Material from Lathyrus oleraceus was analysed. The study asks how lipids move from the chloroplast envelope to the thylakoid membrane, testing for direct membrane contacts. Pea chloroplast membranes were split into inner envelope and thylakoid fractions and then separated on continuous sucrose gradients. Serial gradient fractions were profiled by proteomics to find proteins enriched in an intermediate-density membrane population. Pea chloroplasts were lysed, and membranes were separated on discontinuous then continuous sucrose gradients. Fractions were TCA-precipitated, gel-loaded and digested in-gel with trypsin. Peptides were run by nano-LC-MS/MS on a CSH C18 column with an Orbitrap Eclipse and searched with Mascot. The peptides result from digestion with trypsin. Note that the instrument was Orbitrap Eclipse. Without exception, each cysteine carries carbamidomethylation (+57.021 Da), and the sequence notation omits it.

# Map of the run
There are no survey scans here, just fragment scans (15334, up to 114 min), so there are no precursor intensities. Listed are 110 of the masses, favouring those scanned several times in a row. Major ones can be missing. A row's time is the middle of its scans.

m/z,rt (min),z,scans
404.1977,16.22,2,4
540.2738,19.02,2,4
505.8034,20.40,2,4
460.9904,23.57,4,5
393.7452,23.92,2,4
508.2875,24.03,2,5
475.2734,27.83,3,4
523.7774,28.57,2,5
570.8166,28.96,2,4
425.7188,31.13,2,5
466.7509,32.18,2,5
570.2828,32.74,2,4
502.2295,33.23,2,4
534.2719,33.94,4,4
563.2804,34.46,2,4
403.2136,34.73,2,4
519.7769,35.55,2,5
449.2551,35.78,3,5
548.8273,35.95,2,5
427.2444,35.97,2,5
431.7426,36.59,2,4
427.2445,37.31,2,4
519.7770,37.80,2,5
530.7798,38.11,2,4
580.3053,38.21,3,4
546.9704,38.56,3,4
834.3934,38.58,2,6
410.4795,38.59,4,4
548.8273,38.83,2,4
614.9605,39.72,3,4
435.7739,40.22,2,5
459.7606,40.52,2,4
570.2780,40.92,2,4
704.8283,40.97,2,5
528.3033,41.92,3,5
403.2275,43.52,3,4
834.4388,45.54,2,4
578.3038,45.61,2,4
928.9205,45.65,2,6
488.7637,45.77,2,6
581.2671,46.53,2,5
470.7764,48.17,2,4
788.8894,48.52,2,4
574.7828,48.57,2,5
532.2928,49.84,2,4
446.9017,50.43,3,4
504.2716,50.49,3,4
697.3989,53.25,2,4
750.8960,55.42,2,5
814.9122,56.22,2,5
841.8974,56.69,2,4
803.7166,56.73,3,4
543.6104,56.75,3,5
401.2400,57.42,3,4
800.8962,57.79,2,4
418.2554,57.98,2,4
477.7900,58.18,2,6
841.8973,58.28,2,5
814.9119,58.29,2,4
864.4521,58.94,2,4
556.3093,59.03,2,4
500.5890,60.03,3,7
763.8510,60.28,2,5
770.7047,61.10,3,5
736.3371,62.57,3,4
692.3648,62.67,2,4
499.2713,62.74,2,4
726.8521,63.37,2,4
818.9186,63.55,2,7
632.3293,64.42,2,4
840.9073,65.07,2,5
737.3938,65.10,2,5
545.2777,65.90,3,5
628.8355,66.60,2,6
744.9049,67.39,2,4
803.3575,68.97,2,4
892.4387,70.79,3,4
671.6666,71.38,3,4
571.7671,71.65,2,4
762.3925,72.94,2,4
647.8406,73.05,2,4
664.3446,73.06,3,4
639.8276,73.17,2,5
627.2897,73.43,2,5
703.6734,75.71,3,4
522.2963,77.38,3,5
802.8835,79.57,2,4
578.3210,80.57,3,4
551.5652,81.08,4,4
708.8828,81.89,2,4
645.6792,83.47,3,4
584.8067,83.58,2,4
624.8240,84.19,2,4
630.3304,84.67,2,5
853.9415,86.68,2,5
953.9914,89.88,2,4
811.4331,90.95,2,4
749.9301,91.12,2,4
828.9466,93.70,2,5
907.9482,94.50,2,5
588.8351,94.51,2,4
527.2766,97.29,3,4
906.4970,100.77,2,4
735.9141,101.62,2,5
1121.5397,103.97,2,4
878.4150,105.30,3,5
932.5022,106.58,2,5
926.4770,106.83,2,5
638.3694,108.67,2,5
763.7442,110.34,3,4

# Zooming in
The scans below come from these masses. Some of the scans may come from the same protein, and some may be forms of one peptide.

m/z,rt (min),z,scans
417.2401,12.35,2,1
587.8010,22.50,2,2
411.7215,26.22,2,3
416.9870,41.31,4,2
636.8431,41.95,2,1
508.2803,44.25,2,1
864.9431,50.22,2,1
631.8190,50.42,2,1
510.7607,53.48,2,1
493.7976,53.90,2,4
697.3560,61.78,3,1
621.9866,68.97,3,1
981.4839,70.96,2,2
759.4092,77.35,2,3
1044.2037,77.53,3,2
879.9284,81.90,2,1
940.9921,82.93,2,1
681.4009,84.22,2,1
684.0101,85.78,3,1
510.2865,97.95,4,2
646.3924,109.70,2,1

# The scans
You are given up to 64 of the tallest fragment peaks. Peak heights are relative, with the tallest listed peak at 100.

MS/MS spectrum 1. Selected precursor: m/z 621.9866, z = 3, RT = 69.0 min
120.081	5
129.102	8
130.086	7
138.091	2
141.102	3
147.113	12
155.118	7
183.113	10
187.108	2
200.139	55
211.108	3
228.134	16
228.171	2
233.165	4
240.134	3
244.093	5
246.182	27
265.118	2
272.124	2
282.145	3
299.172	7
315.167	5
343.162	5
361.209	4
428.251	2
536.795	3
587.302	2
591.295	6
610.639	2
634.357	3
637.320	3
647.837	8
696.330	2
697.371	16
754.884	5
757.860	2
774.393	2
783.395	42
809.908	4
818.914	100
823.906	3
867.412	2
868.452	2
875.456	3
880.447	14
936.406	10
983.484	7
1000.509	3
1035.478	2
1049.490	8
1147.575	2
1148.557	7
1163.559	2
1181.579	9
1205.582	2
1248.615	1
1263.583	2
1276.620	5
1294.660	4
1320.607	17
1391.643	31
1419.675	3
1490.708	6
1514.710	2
Annotation:
147.113: y1+
246.182: y2+
361.209: y3+
637.320: y5+
867.412: y7+
1181.579: y10+
591.295: y10++
1294.660: y11+
647.837: y11++
697.371: y12++
754.884: y13++
783.395: y14++
818.914: y15++
875.456: y16++
228.134: b2+
299.172: b3+
129.102: y1-H2O+
130.086: y1-NH3+
228.171: y2-H2O+
774.393: y14-H2O++
809.908: y15-H2O++
211.108: b2-NH3+
282.145: b3-NH3+
200.139: a2+
244.093: internal AGD
272.124: internal GDV
343.162: internal AGDV
120.081: immonium F
Sequence: NLAGDVIGTRTEFEDVK (prob. 99%)
Source protein: Chlorophyll a-b binding protein, chloroplastic (KIW84_076717, A0A9D5A3V3)

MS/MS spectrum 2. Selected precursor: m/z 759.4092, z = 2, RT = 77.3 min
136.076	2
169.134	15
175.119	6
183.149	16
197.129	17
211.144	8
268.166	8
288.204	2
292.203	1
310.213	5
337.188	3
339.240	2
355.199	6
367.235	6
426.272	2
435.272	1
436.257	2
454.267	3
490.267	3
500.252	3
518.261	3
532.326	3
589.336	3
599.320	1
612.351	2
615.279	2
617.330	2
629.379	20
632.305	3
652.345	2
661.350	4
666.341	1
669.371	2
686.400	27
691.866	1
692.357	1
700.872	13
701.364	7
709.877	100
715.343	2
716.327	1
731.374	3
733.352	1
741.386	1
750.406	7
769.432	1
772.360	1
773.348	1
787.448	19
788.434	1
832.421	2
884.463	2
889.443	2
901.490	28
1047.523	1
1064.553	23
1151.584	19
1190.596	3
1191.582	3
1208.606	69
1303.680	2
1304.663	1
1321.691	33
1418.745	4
Annotation:
175.119: y1+
288.204: y2+
435.272: y3+
532.326: y4+
629.379: y5+
686.400: y6+
787.448: y7+
901.490: y8+
1064.553: y9+
1151.584: y10+
1208.606: y11+
1321.691: y12+
661.350: y12++
1418.745: y13+
709.877: y13++
197.129: b2+
310.213: b3+
367.235: b4+
454.267: b5+
617.330: b6+
731.374: b7+
832.421: b8+
889.443: b9+
612.351: y5-NH3+
669.371: y6-NH3+
769.432: y7-H2O+
884.463: y8-NH3+
1047.523: y9-NH3+
1190.596: y11-H2O+
1191.582: y11-NH3+
1303.680: y12-H2O+
1304.663: y12-NH3+
652.345: y12-H2O++
700.872: y13-H2O++
701.364: y13-NH3++
292.203: b3-H2O+
436.257: b5-H2O+
599.320: b6-H2O+
169.134: a2+
339.240: a4+
426.272: a5+
589.336: a6+
750.406: precursor-H2O++
183.149: internal PL-CO
211.144: internal PL
268.166: internal PLG
355.199: internal PLGS
518.261: internal PLGSY
632.305: internal PLGSYN
136.076: immonium Y
Sequence: VPLGSYNTGPPFLR (prob. 99%)
Source protein: GYF domain-containing protein (KIW84_076767, A0A9D4VXE0)

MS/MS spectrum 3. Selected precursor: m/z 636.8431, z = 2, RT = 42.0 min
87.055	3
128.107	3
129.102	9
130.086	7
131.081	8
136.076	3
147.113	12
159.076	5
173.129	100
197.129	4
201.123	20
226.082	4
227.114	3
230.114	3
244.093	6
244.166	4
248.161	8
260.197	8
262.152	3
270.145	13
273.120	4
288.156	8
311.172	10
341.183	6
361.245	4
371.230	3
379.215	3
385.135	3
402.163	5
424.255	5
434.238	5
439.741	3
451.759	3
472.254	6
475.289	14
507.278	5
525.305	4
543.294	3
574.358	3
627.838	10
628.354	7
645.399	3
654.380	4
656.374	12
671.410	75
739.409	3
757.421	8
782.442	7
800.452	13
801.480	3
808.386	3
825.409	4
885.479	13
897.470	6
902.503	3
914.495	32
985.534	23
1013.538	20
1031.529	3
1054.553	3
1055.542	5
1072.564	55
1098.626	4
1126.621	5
Annotation:
147.113: y1+
248.161: y2+
361.245: y3+
475.289: y4+
574.358: y5+
671.410: y6+
800.452: y7+
914.495: y8+
985.534: y9+
1072.564: y10+
201.123: b2+
288.156: b3+
129.102: y1-H2O+
130.086: y1-NH3+
654.380: y6-NH3+
782.442: y7-H2O+
897.470: y8-NH3+
1054.553: y10-H2O+
1055.542: y10-NH3+
270.145: b3-H2O+
341.183: b4-H2O+
173.129: a2+
627.838: precursor-H2O++
131.081: internal SA-CO
159.076: internal SA
197.129: internal PV
226.082: internal NE-H2O
244.093: internal NE
273.120: internal SAN
311.172: internal PVN
402.163: internal SANE
424.255: internal PVNL
525.305: internal PVNLT
87.055: immonium N
Sequence: SISANEPVNLTK (prob. 99%)
Source protein: Signal peptidase complex subunit 2 (KIW84_021167, A0A9D5B9L4)
Probably mixed in: SRIDALTQQIK [z=2] - y2+ 260.197, b4+ 472.254, b6+ 656.374, b7+ 757.421, y7+ 801.480, b8+ 885.479, b9+ 1013.538, b10+ 1126.621

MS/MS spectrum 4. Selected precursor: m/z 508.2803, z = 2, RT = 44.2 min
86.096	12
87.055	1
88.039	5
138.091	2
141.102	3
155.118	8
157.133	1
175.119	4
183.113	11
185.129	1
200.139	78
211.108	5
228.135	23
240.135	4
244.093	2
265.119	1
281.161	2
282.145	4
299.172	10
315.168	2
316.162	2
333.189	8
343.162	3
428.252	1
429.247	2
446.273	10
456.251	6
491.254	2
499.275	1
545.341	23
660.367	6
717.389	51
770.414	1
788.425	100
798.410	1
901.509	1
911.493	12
Relative to scan 1, this peptide measures about 848.39 Da lighter. The peaks in common include that scan's b2+ and b3+. Shifted by that mass: that scan's y10+ to 333.189 (y3+ here), y11+ to 446.273 (y4+ here).
Annotation:
175.119: y1+
333.189: y3+
446.273: y4+
545.341: y5+
660.367: y6+
717.389: y7+
788.425: y8+
901.509: y9+
228.135: b2+
299.172: b3+
316.162: y3-NH3+
429.247: y4-NH3+
770.414: y8-H2O+
211.108: b2-NH3+
281.161: b3-H2O+
282.145: b3-NH3+
87.055: a1+
200.139: a2+
499.275: precursor-H2O++
157.133: internal LA-CO
185.129: internal LA
244.093: internal AGD
343.162: internal AGDV
86.096: immonium L/I
88.039: immonium D
Sequence: NLAGDVIGTR (prob. 99%)
Source protein: Chlorophyll a-b binding protein, chloroplastic (KIW84_076717, A0A9D5A3V3)

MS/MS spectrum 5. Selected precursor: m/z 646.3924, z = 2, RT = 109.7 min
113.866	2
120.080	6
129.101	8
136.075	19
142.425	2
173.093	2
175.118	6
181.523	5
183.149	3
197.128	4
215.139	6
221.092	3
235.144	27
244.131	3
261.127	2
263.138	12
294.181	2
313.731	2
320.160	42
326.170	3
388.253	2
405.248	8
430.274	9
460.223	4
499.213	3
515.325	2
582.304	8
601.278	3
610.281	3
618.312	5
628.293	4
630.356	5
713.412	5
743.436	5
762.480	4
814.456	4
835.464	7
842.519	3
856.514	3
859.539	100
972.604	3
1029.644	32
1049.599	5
Annotation:
175.118: y1+
762.480: y6+
859.539: y7+
430.274: y7++
1029.644: y9+
515.325: y9++
263.138: b2+
320.160: b3+
842.519: y7-NH3+
235.144: a2+
197.128: internal TL-H2O
215.139: internal TL
221.092: internal YG
120.080: immonium F
136.075: immonium Y
Sequence: VYGLPTLILFR (prob. 99%)
Source protein: Thioredoxin domain-containing protein (KIW84_066294, A0A9D5ABD9)

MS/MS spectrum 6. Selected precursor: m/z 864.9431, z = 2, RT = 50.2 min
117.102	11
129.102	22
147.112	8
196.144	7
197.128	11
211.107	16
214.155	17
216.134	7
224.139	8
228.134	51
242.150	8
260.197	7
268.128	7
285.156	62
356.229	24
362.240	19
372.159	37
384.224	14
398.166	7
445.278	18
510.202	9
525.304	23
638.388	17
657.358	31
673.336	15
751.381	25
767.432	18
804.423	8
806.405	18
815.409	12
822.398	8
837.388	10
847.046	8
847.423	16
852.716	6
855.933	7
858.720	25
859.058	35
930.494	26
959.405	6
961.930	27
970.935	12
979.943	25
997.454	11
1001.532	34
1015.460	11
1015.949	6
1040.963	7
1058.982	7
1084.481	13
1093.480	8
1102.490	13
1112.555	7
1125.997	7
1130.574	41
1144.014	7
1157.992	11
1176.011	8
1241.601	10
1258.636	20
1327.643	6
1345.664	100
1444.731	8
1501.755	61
Annotation:
147.112: y1+
362.240: y3+
525.304: y4+
638.388: y5+
767.432: y6+
930.494: y7+
1001.532: y8+
1130.574: y9+
1258.636: y10+
1345.664: y11+
673.336: y11++
1444.731: y12+
1501.755: y13+
751.381: y13++
815.409: y14++
228.134: b2+
285.156: b3+
384.224: b4+
129.102: y1-H2O+
1112.555: y9-H2O+
1241.601: y10-NH3+
1327.643: y11-H2O+
806.405: y14-H2O++
211.107: b2-NH3+
268.128: b3-NH3+
356.229: a4+
855.933: precursor-H2O++
216.134: internal SK
Sequence: VQGVSQEAYELYSKK (prob. 99%)
Source protein: Protein FATTY ACID EXPORT 3, chloroplastic (KIW84_033921, A0A9D4XY60)

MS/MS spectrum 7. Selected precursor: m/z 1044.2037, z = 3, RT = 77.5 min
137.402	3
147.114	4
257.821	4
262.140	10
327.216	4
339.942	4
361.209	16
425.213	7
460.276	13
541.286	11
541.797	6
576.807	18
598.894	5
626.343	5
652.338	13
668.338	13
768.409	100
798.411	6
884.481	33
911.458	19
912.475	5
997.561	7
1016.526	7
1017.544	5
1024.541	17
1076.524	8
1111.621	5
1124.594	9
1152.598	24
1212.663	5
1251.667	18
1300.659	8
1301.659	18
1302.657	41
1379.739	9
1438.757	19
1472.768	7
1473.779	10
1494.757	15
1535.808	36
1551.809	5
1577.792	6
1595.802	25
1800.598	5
Annotation:
147.114: y1+
262.140: y2+
361.209: y3+
460.276: y4+
884.481: y8+
997.561: y9+
1111.621: y10+
1212.663: y11+
1438.757: y13+
1535.808: y14+
768.409: y14++
327.216: b3+
668.338: b6+
911.458: b9+
1024.541: b10+
541.286: b11++
1152.598: b12+
576.807: b12++
1251.667: b13+
626.343: b13++
1379.739: b14+
1494.757: b15+
1595.802: b16+
798.411: b16++
1016.526: y19-H2O++
1577.792: b16-H2O+
425.213: internal PNNV
Sequence: VARPEDGSVLGAVQDTPPETNLPNNVVVDK (prob. 99%)
Source protein: Gamma carbonic anhydrase 1 (KIW84_024584, A0A9D4YGX2)

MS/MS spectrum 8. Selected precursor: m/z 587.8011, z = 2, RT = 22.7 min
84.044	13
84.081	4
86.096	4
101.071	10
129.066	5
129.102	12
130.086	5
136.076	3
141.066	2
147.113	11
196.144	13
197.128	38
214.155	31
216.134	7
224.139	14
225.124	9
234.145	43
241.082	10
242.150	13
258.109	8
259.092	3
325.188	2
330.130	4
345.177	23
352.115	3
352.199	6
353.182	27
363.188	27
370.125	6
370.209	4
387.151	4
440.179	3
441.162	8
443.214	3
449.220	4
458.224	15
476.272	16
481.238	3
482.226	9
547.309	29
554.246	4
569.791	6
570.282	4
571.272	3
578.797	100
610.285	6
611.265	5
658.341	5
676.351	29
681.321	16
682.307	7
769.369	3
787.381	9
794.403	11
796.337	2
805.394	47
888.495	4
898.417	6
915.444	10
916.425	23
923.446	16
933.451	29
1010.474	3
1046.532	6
Annotation:
147.113: y1+
234.145: y2+
363.188: y3+
476.272: y4+
547.309: y5+
676.351: y6+
805.394: y7+
933.451: y8+
1046.532: y9+
242.150: b2+
370.209: b3+
129.102: y1-H2O+
130.086: y1-NH3+
216.134: y2-H2O+
345.177: y3-H2O+
658.341: y6-H2O+
787.381: y7-H2O+
915.444: y8-H2O+
916.425: y8-NH3+
458.224: y8-H2O++
224.139: b2-H2O+
225.124: b2-NH3+
352.199: b3-H2O+
353.182: b3-NH3+
481.238: b4-H2O+
482.226: b4-NH3+
610.285: b5-H2O+
611.265: b5-NH3+
681.321: b6-H2O+
682.307: b6-NH3+
794.403: b7-H2O+
923.446: b8-H2O+
1010.474: b9-H2O+
101.071: a1+
214.155: a2+
578.797: precursor-H2O++
241.082: internal EE-H2O
258.109: internal QE
259.092: internal EE
330.130: internal EEA
387.151: internal QEE
443.214: internal EEAI
84.044: immonium E-H2O
84.081: immonium K-NH3
86.096: immonium L/I
Sequence: QLQEEAIESK (prob. 99%)
Source protein: GYF domain-containing protein (KIW84_076767, A0A9D4VXE0)

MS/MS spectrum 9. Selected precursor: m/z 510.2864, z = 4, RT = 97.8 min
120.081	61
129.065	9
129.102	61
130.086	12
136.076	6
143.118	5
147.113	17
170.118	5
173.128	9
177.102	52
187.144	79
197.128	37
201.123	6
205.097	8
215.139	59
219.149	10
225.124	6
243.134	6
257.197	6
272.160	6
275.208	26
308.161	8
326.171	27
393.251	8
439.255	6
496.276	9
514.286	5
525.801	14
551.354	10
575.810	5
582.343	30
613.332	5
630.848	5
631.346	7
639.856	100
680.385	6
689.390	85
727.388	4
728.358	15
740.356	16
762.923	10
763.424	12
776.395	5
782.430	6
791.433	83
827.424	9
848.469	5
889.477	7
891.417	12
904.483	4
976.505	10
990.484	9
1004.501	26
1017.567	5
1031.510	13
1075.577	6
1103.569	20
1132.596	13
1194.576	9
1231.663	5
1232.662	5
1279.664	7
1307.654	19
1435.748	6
Annotation:
147.113: y1+
275.208: y2+
551.354: y4+
525.801: y8++
582.343: y9++
639.856: y10++
689.390: y11++
762.923: y12++
791.433: y13++
243.134: b2+
514.286: b5+
631.346: b16+++
129.102: y1-H2O+
130.086: y1-NH3+
257.197: y2-H2O+
630.848: y10-H2O++
680.385: y11-H2O++
782.430: y13-H2O++
225.124: b2-H2O+
326.171: b3-H2O+
439.255: b4-H2O+
496.276: b5-H2O+
215.139: a2+
177.102: internal GF-CO
205.097: internal GF
272.160: internal TLG
120.081: immonium F
136.076: immonium Y
763.424: y12++ 13C
Sequence: EITLGFVDLLRDDYIKK (prob. 99%)
Source protein: Ribulose bisphosphate carboxylase large chain (rbcL, P04717)

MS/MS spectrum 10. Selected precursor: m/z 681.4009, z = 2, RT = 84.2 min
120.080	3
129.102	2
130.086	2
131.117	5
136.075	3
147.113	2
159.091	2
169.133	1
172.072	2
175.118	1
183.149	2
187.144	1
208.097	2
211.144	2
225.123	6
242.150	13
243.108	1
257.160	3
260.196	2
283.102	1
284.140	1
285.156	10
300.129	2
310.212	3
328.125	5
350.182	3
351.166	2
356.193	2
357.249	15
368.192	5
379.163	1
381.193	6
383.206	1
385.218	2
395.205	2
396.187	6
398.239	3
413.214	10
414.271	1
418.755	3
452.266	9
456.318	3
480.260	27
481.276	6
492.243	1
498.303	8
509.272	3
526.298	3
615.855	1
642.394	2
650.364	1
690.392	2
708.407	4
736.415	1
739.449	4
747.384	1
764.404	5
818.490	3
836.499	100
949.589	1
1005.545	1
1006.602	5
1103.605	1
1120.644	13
Annotation:
147.113: y1+
260.196: y2+
357.249: y3+
456.318: y4+
642.394: y5+
739.449: y6+
836.499: y7+
418.755: y7++
949.589: y8+
1006.602: y9+
1120.644: y10+
242.150: b2+
356.193: b3+
413.214: b4+
526.298: b5+
1005.545: b9+
129.102: y1-H2O+
130.086: y1-NH3+
225.123: b2-NH3+
395.205: b4-H2O+
396.187: b4-NH3+
509.272: b5-NH3+
385.218: a4+
498.303: a5+
172.072: internal NG
183.149: internal IP-CO
211.144: internal IP
243.108: internal QN
284.140: internal PW
285.156: internal NGI
300.129: internal QNG
310.212: internal VPL
381.193: internal PPW
383.206: internal PWV
480.260: internal PPWV
690.392: internal PPWVPL
159.091: immonium W
Sequence: LQNGIPPWVPLK (prob. 99%)
Source protein: GYF domain-containing protein (KIW84_076767, A0A9D4VXE0)

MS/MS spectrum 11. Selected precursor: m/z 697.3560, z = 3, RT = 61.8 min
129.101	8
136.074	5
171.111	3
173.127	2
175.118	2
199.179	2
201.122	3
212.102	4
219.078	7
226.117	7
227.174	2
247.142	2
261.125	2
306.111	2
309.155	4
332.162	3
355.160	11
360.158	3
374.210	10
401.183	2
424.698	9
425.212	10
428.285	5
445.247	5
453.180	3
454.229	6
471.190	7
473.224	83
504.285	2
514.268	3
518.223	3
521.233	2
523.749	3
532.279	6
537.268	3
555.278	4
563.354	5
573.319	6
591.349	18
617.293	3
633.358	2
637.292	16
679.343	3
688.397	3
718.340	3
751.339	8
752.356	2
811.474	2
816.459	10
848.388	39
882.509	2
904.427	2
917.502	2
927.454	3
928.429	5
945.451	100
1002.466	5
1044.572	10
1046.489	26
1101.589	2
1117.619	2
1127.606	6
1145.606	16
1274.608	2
Annotation:
175.118: y1+
425.212: y3+
637.292: y5+
751.339: y6+
848.388: y7+
424.698: y7++
945.451: y8+
473.224: y8++
1046.489: y9+
523.749: y9++
1274.608: y11+
428.285: b4+
591.349: b5+
688.397: b6+
816.459: b7+
1044.572: b9+
1145.606: b10+
573.319: b10++
514.268: b9-NH3++
1127.606: b10-H2O+
563.354: a5+
1117.619: a10+
173.127: internal IS-CO
201.122: internal IS
212.102: internal PN
226.117: internal PQ
261.125: internal YP
309.155: internal PPN
355.160: internal PQE
454.229: internal PQEV
518.223: internal YPQE
521.233: internal PPNPD
555.278: internal PQEVT
136.074: immonium Y
Sequence: KISVYPQEVTPPNPDSYR (prob. 99%)
Source protein: Large ribosomal subunit protein bL27c (KIW84_056036, A0A9D5AM20)

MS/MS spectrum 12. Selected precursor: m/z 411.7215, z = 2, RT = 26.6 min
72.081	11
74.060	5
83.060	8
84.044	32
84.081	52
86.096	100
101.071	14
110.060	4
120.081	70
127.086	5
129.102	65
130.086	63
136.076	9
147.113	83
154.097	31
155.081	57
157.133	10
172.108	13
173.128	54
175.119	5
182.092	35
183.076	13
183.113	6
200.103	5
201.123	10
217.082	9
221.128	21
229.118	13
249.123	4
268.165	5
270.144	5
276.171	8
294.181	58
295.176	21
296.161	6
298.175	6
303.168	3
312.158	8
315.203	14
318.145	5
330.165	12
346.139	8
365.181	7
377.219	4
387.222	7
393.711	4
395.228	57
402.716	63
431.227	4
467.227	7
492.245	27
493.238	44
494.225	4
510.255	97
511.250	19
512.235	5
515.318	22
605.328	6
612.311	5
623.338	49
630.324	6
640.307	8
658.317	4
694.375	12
Annotation:
147.113: y1+
294.181: y2+
395.228: y3+
510.255: y4+
623.338: y5+
694.375: y6+
200.103: b2+
129.102: y1-H2O+
130.086: y1-NH3+
276.171: y2-H2O+
377.219: y3-H2O+
492.245: y4-H2O+
605.328: y5-H2O+
303.168: y5-H2O++
182.092: b2-H2O+
183.076: b2-NH3+
295.176: b3-H2O+
296.161: b3-NH3+
511.250: b5-H2O+
512.235: b5-NH3+
658.317: b6-H2O+
101.071: a1+
172.108: a2+
402.716: precursor-H2O++
201.123: internal LD-CO
217.082: internal DT
221.128: internal TF-CO
229.118: internal LD
249.123: internal TF
312.158: internal LDT-H2O
330.165: internal LDT
74.060: immonium T
84.044: immonium Q-NH3
84.081: immonium K-NH3
86.096: immonium L/I
120.081: immonium F
Sequence: QALDTFK (prob. 99%)
Source protein: Protein FATTY ACID EXPORT 3, chloroplastic (KIW84_033921, A0A9D4XY60)

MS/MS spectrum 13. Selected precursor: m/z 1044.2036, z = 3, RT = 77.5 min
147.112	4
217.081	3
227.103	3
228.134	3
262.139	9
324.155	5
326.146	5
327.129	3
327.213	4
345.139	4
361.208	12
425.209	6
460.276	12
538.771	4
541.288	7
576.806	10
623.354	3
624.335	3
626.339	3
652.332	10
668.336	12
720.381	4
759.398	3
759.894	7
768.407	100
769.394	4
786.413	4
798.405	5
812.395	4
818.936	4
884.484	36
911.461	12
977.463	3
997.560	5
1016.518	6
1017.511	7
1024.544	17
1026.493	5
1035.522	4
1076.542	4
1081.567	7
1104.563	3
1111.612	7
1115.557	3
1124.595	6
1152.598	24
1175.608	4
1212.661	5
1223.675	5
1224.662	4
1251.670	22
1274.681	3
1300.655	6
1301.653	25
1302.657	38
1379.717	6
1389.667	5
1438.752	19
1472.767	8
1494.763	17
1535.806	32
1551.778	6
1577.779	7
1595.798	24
The same precursor as scan 7 and at about the same time. The peaks in common include scan 7's y4+, y8+, y9+, y10+, y11+, y13+, y14+ and y14++.
Annotation:
147.112: y1+
262.139: y2+
361.208: y3+
460.276: y4+
884.484: y8+
997.560: y9+
1111.612: y10+
1212.661: y11+
1438.752: y13+
1535.806: y14+
768.407: y14++
818.936: y15++
327.213: b3+
668.336: b6+
812.395: b8+
911.461: b9+
1024.544: b10+
1081.567: b11+
541.288: b11++
1152.598: b12+
576.806: b12++
1251.670: b13+
626.339: b13++
1379.717: b14+
1494.763: b15+
1595.798: b16+
798.405: b16++
759.398: y14-H2O++
759.894: y14-NH3++
1016.518: y19-H2O++
1577.779: b16-H2O+
1115.557: b22-NH3++
1223.675: a13+
217.081: internal DT
227.103: internal PE
228.134: internal VQ
324.155: internal PPE
326.146: internal PNN
327.129: internal QDT-H2O
345.139: internal QDT
623.354: internal PNNVVV
652.332: internal PPETNL
Sequence: VARPEDGSVLGAVQDTPPETNLPNNVVVDK (prob. 99%)
Source protein: Gamma carbonic anhydrase 1 (KIW84_024584, A0A9D4YGX2)

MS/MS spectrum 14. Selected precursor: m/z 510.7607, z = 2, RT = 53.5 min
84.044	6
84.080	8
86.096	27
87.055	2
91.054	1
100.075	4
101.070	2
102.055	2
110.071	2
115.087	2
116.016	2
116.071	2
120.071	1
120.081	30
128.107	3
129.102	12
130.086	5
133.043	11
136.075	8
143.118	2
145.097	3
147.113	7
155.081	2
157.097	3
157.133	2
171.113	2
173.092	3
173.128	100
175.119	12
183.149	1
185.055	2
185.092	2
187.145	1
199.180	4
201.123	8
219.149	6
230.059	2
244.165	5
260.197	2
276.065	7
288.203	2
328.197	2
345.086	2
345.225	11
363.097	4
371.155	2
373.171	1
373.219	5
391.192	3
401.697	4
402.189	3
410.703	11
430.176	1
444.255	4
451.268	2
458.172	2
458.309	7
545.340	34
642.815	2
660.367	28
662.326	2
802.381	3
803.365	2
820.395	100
Annotation:
175.119: y1+
288.203: y2+
345.225: y3+
458.309: y4+
545.340: y5+
660.367: y6+
820.395: y7+
410.703: y7++
201.123: b2+
328.197: y3-NH3+
802.381: y7-H2O+
803.365: y7-NH3+
401.697: y7-H2O++
402.189: y7-NH3++
458.172: b4-H2O+
173.128: a2+
143.118: internal LG-CO
171.113: internal LG
276.065: internal CD
345.086: internal CDS-H2O
363.097: internal CDS
373.171: internal DSLG
86.096: immonium L/I
133.043: immonium C(cam)
Sequence: SICDSLGIR (prob. 99%)
Source protein: Pyridoxine 4-dehydrogenase (KIW84_052299, A0A9D4WPL1)

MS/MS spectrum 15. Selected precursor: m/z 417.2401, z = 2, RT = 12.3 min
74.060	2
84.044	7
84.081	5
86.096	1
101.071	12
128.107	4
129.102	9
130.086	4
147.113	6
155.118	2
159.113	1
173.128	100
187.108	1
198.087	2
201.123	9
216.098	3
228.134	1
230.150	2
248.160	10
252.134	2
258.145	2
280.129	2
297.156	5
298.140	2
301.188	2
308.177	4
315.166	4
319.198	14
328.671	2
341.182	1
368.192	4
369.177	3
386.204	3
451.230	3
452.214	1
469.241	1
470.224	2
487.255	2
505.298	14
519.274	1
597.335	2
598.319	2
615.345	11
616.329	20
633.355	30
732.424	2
Annotation:
147.113: y1+
319.198: y3+
633.355: y6+
201.123: b2+
315.166: b3+
616.329: b6+
129.102: y1-H2O+
130.086: y1-NH3+
301.188: y3-H2O+
615.345: y6-H2O+
308.177: y6-H2O++
297.156: b3-H2O+
298.140: b3-NH3+
598.319: b6-H2O+
173.128: a2+
74.060: immonium T
84.081: immonium K-NH3
86.096: immonium L/I
Sequence: ISNSITAK (prob. 95%)
Source protein: Transmembrane protein (KIW84_014450, A0A9D5GZK3)

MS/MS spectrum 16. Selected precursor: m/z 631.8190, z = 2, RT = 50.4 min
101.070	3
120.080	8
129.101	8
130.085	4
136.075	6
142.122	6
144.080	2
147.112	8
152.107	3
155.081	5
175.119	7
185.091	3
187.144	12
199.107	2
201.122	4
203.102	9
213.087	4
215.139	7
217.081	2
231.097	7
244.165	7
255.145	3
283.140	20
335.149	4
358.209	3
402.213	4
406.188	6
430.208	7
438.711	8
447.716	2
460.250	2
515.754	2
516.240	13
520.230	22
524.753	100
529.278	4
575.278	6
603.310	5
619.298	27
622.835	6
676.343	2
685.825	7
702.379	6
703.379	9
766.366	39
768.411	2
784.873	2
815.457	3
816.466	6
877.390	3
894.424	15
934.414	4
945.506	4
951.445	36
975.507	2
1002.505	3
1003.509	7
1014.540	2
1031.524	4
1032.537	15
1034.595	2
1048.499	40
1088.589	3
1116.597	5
Annotation:
175.119: y1+
335.149: y2+
406.188: y3+
520.230: y4+
619.298: y5+
766.366: y6+
894.424: y7+
447.716: y7++
951.445: y8+
1048.499: y9+
524.753: y9++
575.278: y10++
215.139: b2+
877.390: y7-NH3+
934.414: y8-NH3+
516.240: y9-NH3++
187.144: a2+
155.081: internal PG
199.107: internal TP
283.140: internal PGQ
430.208: internal PGQF
529.278: internal PGQFV
101.070: immonium Q
120.080: immonium F
Sequence: LTPGQFVNACR (prob. 99%)
Source protein: Pyridoxine 4-dehydrogenase (KIW84_052299, A0A9D4WPL1)

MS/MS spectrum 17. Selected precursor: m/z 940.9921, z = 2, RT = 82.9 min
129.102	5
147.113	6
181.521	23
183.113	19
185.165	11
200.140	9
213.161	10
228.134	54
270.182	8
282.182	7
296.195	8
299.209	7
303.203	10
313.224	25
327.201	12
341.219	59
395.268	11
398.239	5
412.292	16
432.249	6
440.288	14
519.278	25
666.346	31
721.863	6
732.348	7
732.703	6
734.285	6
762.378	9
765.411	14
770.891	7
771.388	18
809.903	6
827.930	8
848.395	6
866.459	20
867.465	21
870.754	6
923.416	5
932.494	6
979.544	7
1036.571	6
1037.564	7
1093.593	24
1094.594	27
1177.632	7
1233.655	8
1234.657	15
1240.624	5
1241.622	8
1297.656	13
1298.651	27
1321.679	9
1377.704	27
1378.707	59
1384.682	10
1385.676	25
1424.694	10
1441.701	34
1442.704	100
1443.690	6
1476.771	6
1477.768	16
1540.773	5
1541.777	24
Annotation:
147.113: y1+
303.203: y3+
432.249: y4+
519.278: y5+
666.346: y6+
765.411: y7+
866.459: y8+
979.544: y9+
1036.571: y10+
1093.593: y11+
1240.624: y12+
1297.656: y13+
1384.682: y14+
1441.701: y15+
1540.773: y16+
770.891: y16++
228.134: b3+
341.219: b4+
440.288: b5+
129.102: y1-H2O+
1233.655: y13-CH4SO+
1377.704: y15-CH4SO+
1476.771: y16-CH4SO+
762.378: y16-NH3++
200.140: a3+
313.224: a4+
412.292: a5+
270.182: internal GVL
867.465: y8+ 13C
1094.594: y11+ 13C
1241.622: y12+ 13C
Sequence: AGVLVGSGM(+15.99)GGLTVFSEGVK (prob. 99%)
Source protein: 3-oxoacyl-[acyl-carrier-protein] synthase I, chloroplastic (KIW84_072307, A0A9D4VL38)

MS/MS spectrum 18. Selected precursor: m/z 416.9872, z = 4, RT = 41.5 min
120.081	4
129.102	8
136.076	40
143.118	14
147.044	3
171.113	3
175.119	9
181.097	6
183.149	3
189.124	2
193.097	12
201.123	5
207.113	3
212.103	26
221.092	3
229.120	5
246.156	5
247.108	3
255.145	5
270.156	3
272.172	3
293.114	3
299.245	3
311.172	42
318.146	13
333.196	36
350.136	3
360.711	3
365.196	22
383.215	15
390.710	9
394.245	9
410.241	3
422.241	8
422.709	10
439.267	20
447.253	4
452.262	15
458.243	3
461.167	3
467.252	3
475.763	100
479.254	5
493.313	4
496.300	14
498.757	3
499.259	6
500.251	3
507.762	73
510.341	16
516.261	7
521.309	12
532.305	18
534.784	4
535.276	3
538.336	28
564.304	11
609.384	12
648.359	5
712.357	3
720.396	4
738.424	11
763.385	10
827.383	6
Annotation:
175.119: y1+
272.172: y2+
516.261: y4+
365.196: y6++
422.709: y7++
479.254: y8++
507.762: y9++
564.304: y10++
439.267: b4+
538.336: b5+
255.145: y2-NH3+
452.262: y4-CH4SO+
712.357: y6-NH3+
333.196: y6-CH4SO++
827.383: y7-NH3+
390.710: y7-CH4SO++
447.253: y8-CH4SO++
475.763: y9-CH4SO++
498.757: y9-H2O++
532.305: y10-CH4SO++
422.241: b4-NH3+
521.309: b5-NH3+
510.341: a5+
311.172: internal VPN
410.241: internal VPNV
Sequence: KVPNVIGLDGRPM(+15.99)PR (prob. 99%)
Source protein: GYF domain-containing protein (KIW84_076767, A0A9D4VXE0)
Probably mixed in: YQGYELIHAR [z=3] - y2+ 246.156, y3+ 383.215, y4+ 496.300, y5+ 609.384, y6+ 738.424

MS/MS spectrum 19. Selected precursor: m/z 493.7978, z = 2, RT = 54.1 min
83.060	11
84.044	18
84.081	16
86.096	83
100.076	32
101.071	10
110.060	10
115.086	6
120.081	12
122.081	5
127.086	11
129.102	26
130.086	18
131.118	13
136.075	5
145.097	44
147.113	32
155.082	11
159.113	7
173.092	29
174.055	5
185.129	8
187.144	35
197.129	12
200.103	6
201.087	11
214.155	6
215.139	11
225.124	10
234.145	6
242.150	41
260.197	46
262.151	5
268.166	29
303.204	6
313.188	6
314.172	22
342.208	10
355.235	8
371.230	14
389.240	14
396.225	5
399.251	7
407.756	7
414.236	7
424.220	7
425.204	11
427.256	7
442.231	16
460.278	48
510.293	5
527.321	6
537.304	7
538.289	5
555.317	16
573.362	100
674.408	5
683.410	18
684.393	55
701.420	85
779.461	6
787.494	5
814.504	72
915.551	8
Annotation:
147.113: y1+
260.197: y2+
389.240: y3+
460.278: y4+
573.362: y5+
701.420: y6+
814.504: y7+
407.756: y7++
915.551: y8+
173.092: b2+
414.236: b4+
527.321: b5+
129.102: y1-H2O+
130.086: y1-NH3+
371.230: y3-H2O+
683.410: y6-H2O+
684.393: y6-NH3+
342.208: y6-H2O++
155.082: b2-H2O+
268.166: b3-H2O+
396.225: b4-H2O+
510.293: b5-NH3+
145.097: a2+
185.129: internal LA
187.144: internal TL-CO
197.129: internal TL-H2O
201.087: internal AE
214.155: internal LQ-CO
215.139: internal TL
242.150: internal LQ
313.188: internal QLA
314.172: internal LAE
355.235: internal LQL
427.256: internal LAEI
442.231: internal QLAE
84.044: immonium E-H2O
84.081: immonium K-NH3
86.096: immonium L/I
101.071: immonium Q
Sequence: ATLQLAEIK (prob. 99%)
Source protein: Chlorophyll a-b binding protein, chloroplastic (KIW84_076717, A0A9D5A3V3)

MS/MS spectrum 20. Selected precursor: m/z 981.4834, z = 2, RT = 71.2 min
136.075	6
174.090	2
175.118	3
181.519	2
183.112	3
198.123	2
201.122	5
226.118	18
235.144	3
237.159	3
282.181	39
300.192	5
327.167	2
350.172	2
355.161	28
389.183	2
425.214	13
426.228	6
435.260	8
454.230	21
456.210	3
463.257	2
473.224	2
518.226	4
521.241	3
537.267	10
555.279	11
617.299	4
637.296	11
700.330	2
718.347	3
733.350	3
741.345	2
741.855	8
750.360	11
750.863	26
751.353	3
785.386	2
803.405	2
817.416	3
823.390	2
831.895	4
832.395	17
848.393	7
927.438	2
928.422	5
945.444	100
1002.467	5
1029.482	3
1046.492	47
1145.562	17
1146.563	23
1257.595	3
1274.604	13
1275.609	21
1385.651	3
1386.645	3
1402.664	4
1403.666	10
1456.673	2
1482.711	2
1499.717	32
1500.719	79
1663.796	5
Relative to scan 11, this peptide measures about 128.09 Da lighter. Shared peaks include that scan's y1+, y3+, y5+, y7+, y8+, y8++, y9+ and y11+. Shifted by that mass: that scan's b4+ to 300.192 (b3+ here), b5+ to 463.257 (b4+ here).
Annotation:
175.118: y1+
425.214: y3+
637.296: y5+
848.393: y7+
945.444: y8+
473.224: y8++
1046.492: y9+
1145.562: y10+
1274.604: y11+
1402.664: y12+
1499.717: y13+
750.360: y13++
831.895: y14++
201.122: b2+
300.192: b3+
463.257: b4+
817.416: b7+
927.438: y8-H2O+
928.422: y8-NH3+
741.855: y13-NH3++
183.112: b2-H2O+
282.181: b3-H2O+
435.260: a4+
198.123: internal PQ-CO
226.118: internal PQ
350.172: internal SVY
355.161: internal PQE
389.183: internal YPQ
454.230: internal PQEV
518.226: internal YPQE
555.279: internal PQEVT
136.075: immonium Y
1146.563: y10+ 13C
Sequence: ISVYPQEVTPPNPDSYR (prob. 99%)
Source protein: Large ribosomal subunit protein bL27c (KIW84_056036, A0A9D5AM20)

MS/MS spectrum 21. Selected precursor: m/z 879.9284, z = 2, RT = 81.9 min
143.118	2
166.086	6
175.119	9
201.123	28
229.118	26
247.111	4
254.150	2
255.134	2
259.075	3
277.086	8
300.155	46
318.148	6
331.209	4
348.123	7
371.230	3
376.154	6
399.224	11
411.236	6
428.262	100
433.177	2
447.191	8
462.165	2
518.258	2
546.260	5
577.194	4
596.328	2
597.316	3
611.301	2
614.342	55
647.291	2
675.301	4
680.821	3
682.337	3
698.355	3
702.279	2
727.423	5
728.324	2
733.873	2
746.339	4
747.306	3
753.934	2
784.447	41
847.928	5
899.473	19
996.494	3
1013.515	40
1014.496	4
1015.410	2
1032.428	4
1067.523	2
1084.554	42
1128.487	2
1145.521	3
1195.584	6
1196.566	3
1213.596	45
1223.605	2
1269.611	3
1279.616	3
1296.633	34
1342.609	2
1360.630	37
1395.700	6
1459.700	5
Annotation:
175.119: y1+
331.209: y3+
428.262: y4+
614.342: y5+
727.423: y6+
784.447: y7+
899.473: y8+
1013.515: y9+
1084.554: y10+
1213.596: y11+
1360.630: y12+
680.821: y12++
1459.700: y13+
229.118: b2+
300.155: b3+
399.224: b4+
546.260: b5+
675.301: b6+
746.339: b7+
1032.428: b10+
1145.521: b11+
411.236: y4-NH3+
597.316: y5-NH3+
996.494: y9-NH3+
1067.523: y10-NH3+
1195.584: y11-H2O+
1196.566: y11-NH3+
1296.633: y12-CH4SO+
1342.609: y12-H2O+
1395.700: y13-CH4SO+
611.301: b6-CH4SO+
682.337: b7-CH4SO+
728.324: b7-H2O+
1015.410: b10-NH3+
1128.487: b11-NH3+
201.123: a2+
371.230: a4+
847.928: precursor-CH4SO++
247.111: internal VM(+15.99)
254.150: internal PGV
259.075: internal M(+15.99)E-H2O
277.086: internal M(+15.99)E
318.148: internal AVM(+15.99)
348.123: internal M(+15.99)EA
376.154: internal VM(+15.99)E
447.191: internal AVM(+15.99)E
462.165: internal M(+15.99)EAN
Sequence: DLAVM(+15.99)EANDGIWPGVR (prob. 99%)
Source protein: GYF domain-containing protein (KIW84_076767, A0A9D4VXE0)

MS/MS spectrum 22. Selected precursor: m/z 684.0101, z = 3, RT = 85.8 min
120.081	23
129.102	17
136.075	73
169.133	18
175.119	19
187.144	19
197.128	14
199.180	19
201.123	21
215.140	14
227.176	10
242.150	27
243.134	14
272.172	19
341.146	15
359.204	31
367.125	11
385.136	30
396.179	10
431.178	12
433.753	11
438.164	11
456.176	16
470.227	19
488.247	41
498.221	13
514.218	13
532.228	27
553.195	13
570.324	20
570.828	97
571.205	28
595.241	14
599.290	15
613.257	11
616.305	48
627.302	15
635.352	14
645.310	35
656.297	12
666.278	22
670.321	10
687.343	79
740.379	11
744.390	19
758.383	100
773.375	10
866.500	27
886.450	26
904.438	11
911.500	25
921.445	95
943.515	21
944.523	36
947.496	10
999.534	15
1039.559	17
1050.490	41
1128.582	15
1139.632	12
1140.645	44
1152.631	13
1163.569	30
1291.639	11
Annotation:
175.119: y1+
272.172: y2+
359.204: y3+
488.247: y4+
616.305: y5+
687.343: y6+
921.445: y8+
1050.490: y9+
1163.569: y10+
201.123: b2+
532.228: b5+
645.310: b6+
886.450: b8+
999.534: b9+
1128.582: b10+
1291.639: b11+
670.321: y6-NH3+
514.218: b5-H2O+
627.302: b6-H2O+
740.379: b7-H2O+
199.180: internal IL-CO
215.140: internal EI-CO
227.176: internal IL
242.150: internal LQ
243.134: internal EI
136.075: immonium Y
Sequence: LSSDEILQLEYAAQESPR as its M+1 isotope (prob. 99%)
Source protein: Pyridoxine 4-dehydrogenase (KIW84_052299, A0A9D4WPL1)

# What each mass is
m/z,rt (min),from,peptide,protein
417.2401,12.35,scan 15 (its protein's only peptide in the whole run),ISNSITAK,Transmembrane protein (A0A9D5GZK3) (rests on one peptide)
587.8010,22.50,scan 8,QLQEEAIESK,GYF domain-containing protein (A0A9D4VXE0)
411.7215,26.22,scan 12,QALDTFK,"Protein FATTY ACID EXPORT 3, chloroplastic (A0A9D4XY60)"
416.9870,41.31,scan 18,KVPNVIGLDGRPM(+15.99)PR,GYF domain-containing protein (A0A9D4VXE0)
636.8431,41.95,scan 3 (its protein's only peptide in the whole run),SISANEPVNLTK,Signal peptidase complex subunit 2 (A0A9D5B9L4) (rests on one peptide)
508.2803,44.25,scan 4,NLAGDVIGTR,"Chlorophyll a-b binding protein, chloroplastic (A0A9D5A3V3)"
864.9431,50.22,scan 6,VQGVSQEAYELYSKK,"Protein FATTY ACID EXPORT 3, chloroplastic (A0A9D4XY60)"
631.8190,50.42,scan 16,LTPGQFVNACR,Pyridoxine 4-dehydrogenase (A0A9D4WPL1)
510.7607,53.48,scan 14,SICDSLGIR,Pyridoxine 4-dehydrogenase (A0A9D4WPL1)
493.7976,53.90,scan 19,ATLQLAEIK,"Chlorophyll a-b binding protein, chloroplastic (A0A9D5A3V3)"
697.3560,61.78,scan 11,KISVYPQEVTPPNPDSYR,Large ribosomal subunit protein bL27c (A0A9D5AM20)
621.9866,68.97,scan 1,NLAGDVIGTRTEFEDVK,"Chlorophyll a-b binding protein, chloroplastic (A0A9D5A3V3)"
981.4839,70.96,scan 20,ISVYPQEVTPPNPDSYR,Large ribosomal subunit protein bL27c (A0A9D5AM20)
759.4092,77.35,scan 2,VPLGSYNTGPPFLR,GYF domain-containing protein (A0A9D4VXE0)
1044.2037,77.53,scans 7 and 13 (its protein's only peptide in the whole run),VARPEDGSVLGAVQDTPPETNLPNNVVVDK,Gamma carbonic anhydrase 1 (A0A9D4YGX2) (rests on one peptide)
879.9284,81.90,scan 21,DLAVM(+15.99)EANDGIWPGVR,GYF domain-containing protein (A0A9D4VXE0)
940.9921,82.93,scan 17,AGVLVGSGM(+15.99)GGLTVFSEGVK,"3-oxoacyl-[acyl-carrier-protein] synthase I, chloroplastic (A0A9D4VL38)"
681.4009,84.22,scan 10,LQNGIPPWVPLK,GYF domain-containing protein (A0A9D4VXE0)
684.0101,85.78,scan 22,LSSDEILQLEYAAQESPR as its M+1 isotope,Pyridoxine 4-dehydrogenase (A0A9D4WPL1)
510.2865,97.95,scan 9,EITLGFVDLLRDDYIKK,rbcL
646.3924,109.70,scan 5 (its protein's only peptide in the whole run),VYGLPTLILFR,Thioredoxin domain-containing protein (A0A9D5ABD9) (rests on one peptide)

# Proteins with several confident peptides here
- Scans 1, 4 and 19: 3 peptides of Chlorophyll a-b binding protein, chloroplastic (KIW84_076717, A0A9D5A3V3). These scans cover residues 105-121 and 237-245 of its 291 residues.
- Scans 2, 8, 10, 18 and 21: 5 peptides of GYF domain-containing protein (KIW84_076767, A0A9D4VXE0). These scans cover residues 197-211, 345-356, 365-374, 377-392 and 460-473 of its 544 residues.
- Scans 6 and 12: 2 peptides of Protein FATTY ACID EXPORT 3, chloroplastic (KIW84_033921, A0A9D4XY60). These scans cover residues 93-99 and 105-119 of its 307 residues.
- Scans 11 and 20: 2 peptides of Large ribosomal subunit protein bL27c (KIW84_056036, A0A9D5AM20). These scans cover residues 135-152 of its 198 residues.
- Scans 14, 16 and 22: 3 peptides of Pyridoxine 4-dehydrogenase (KIW84_052299, A0A9D4WPL1). These scans cover residues 132-142, 234-242 and 333-350 of its 360 residues.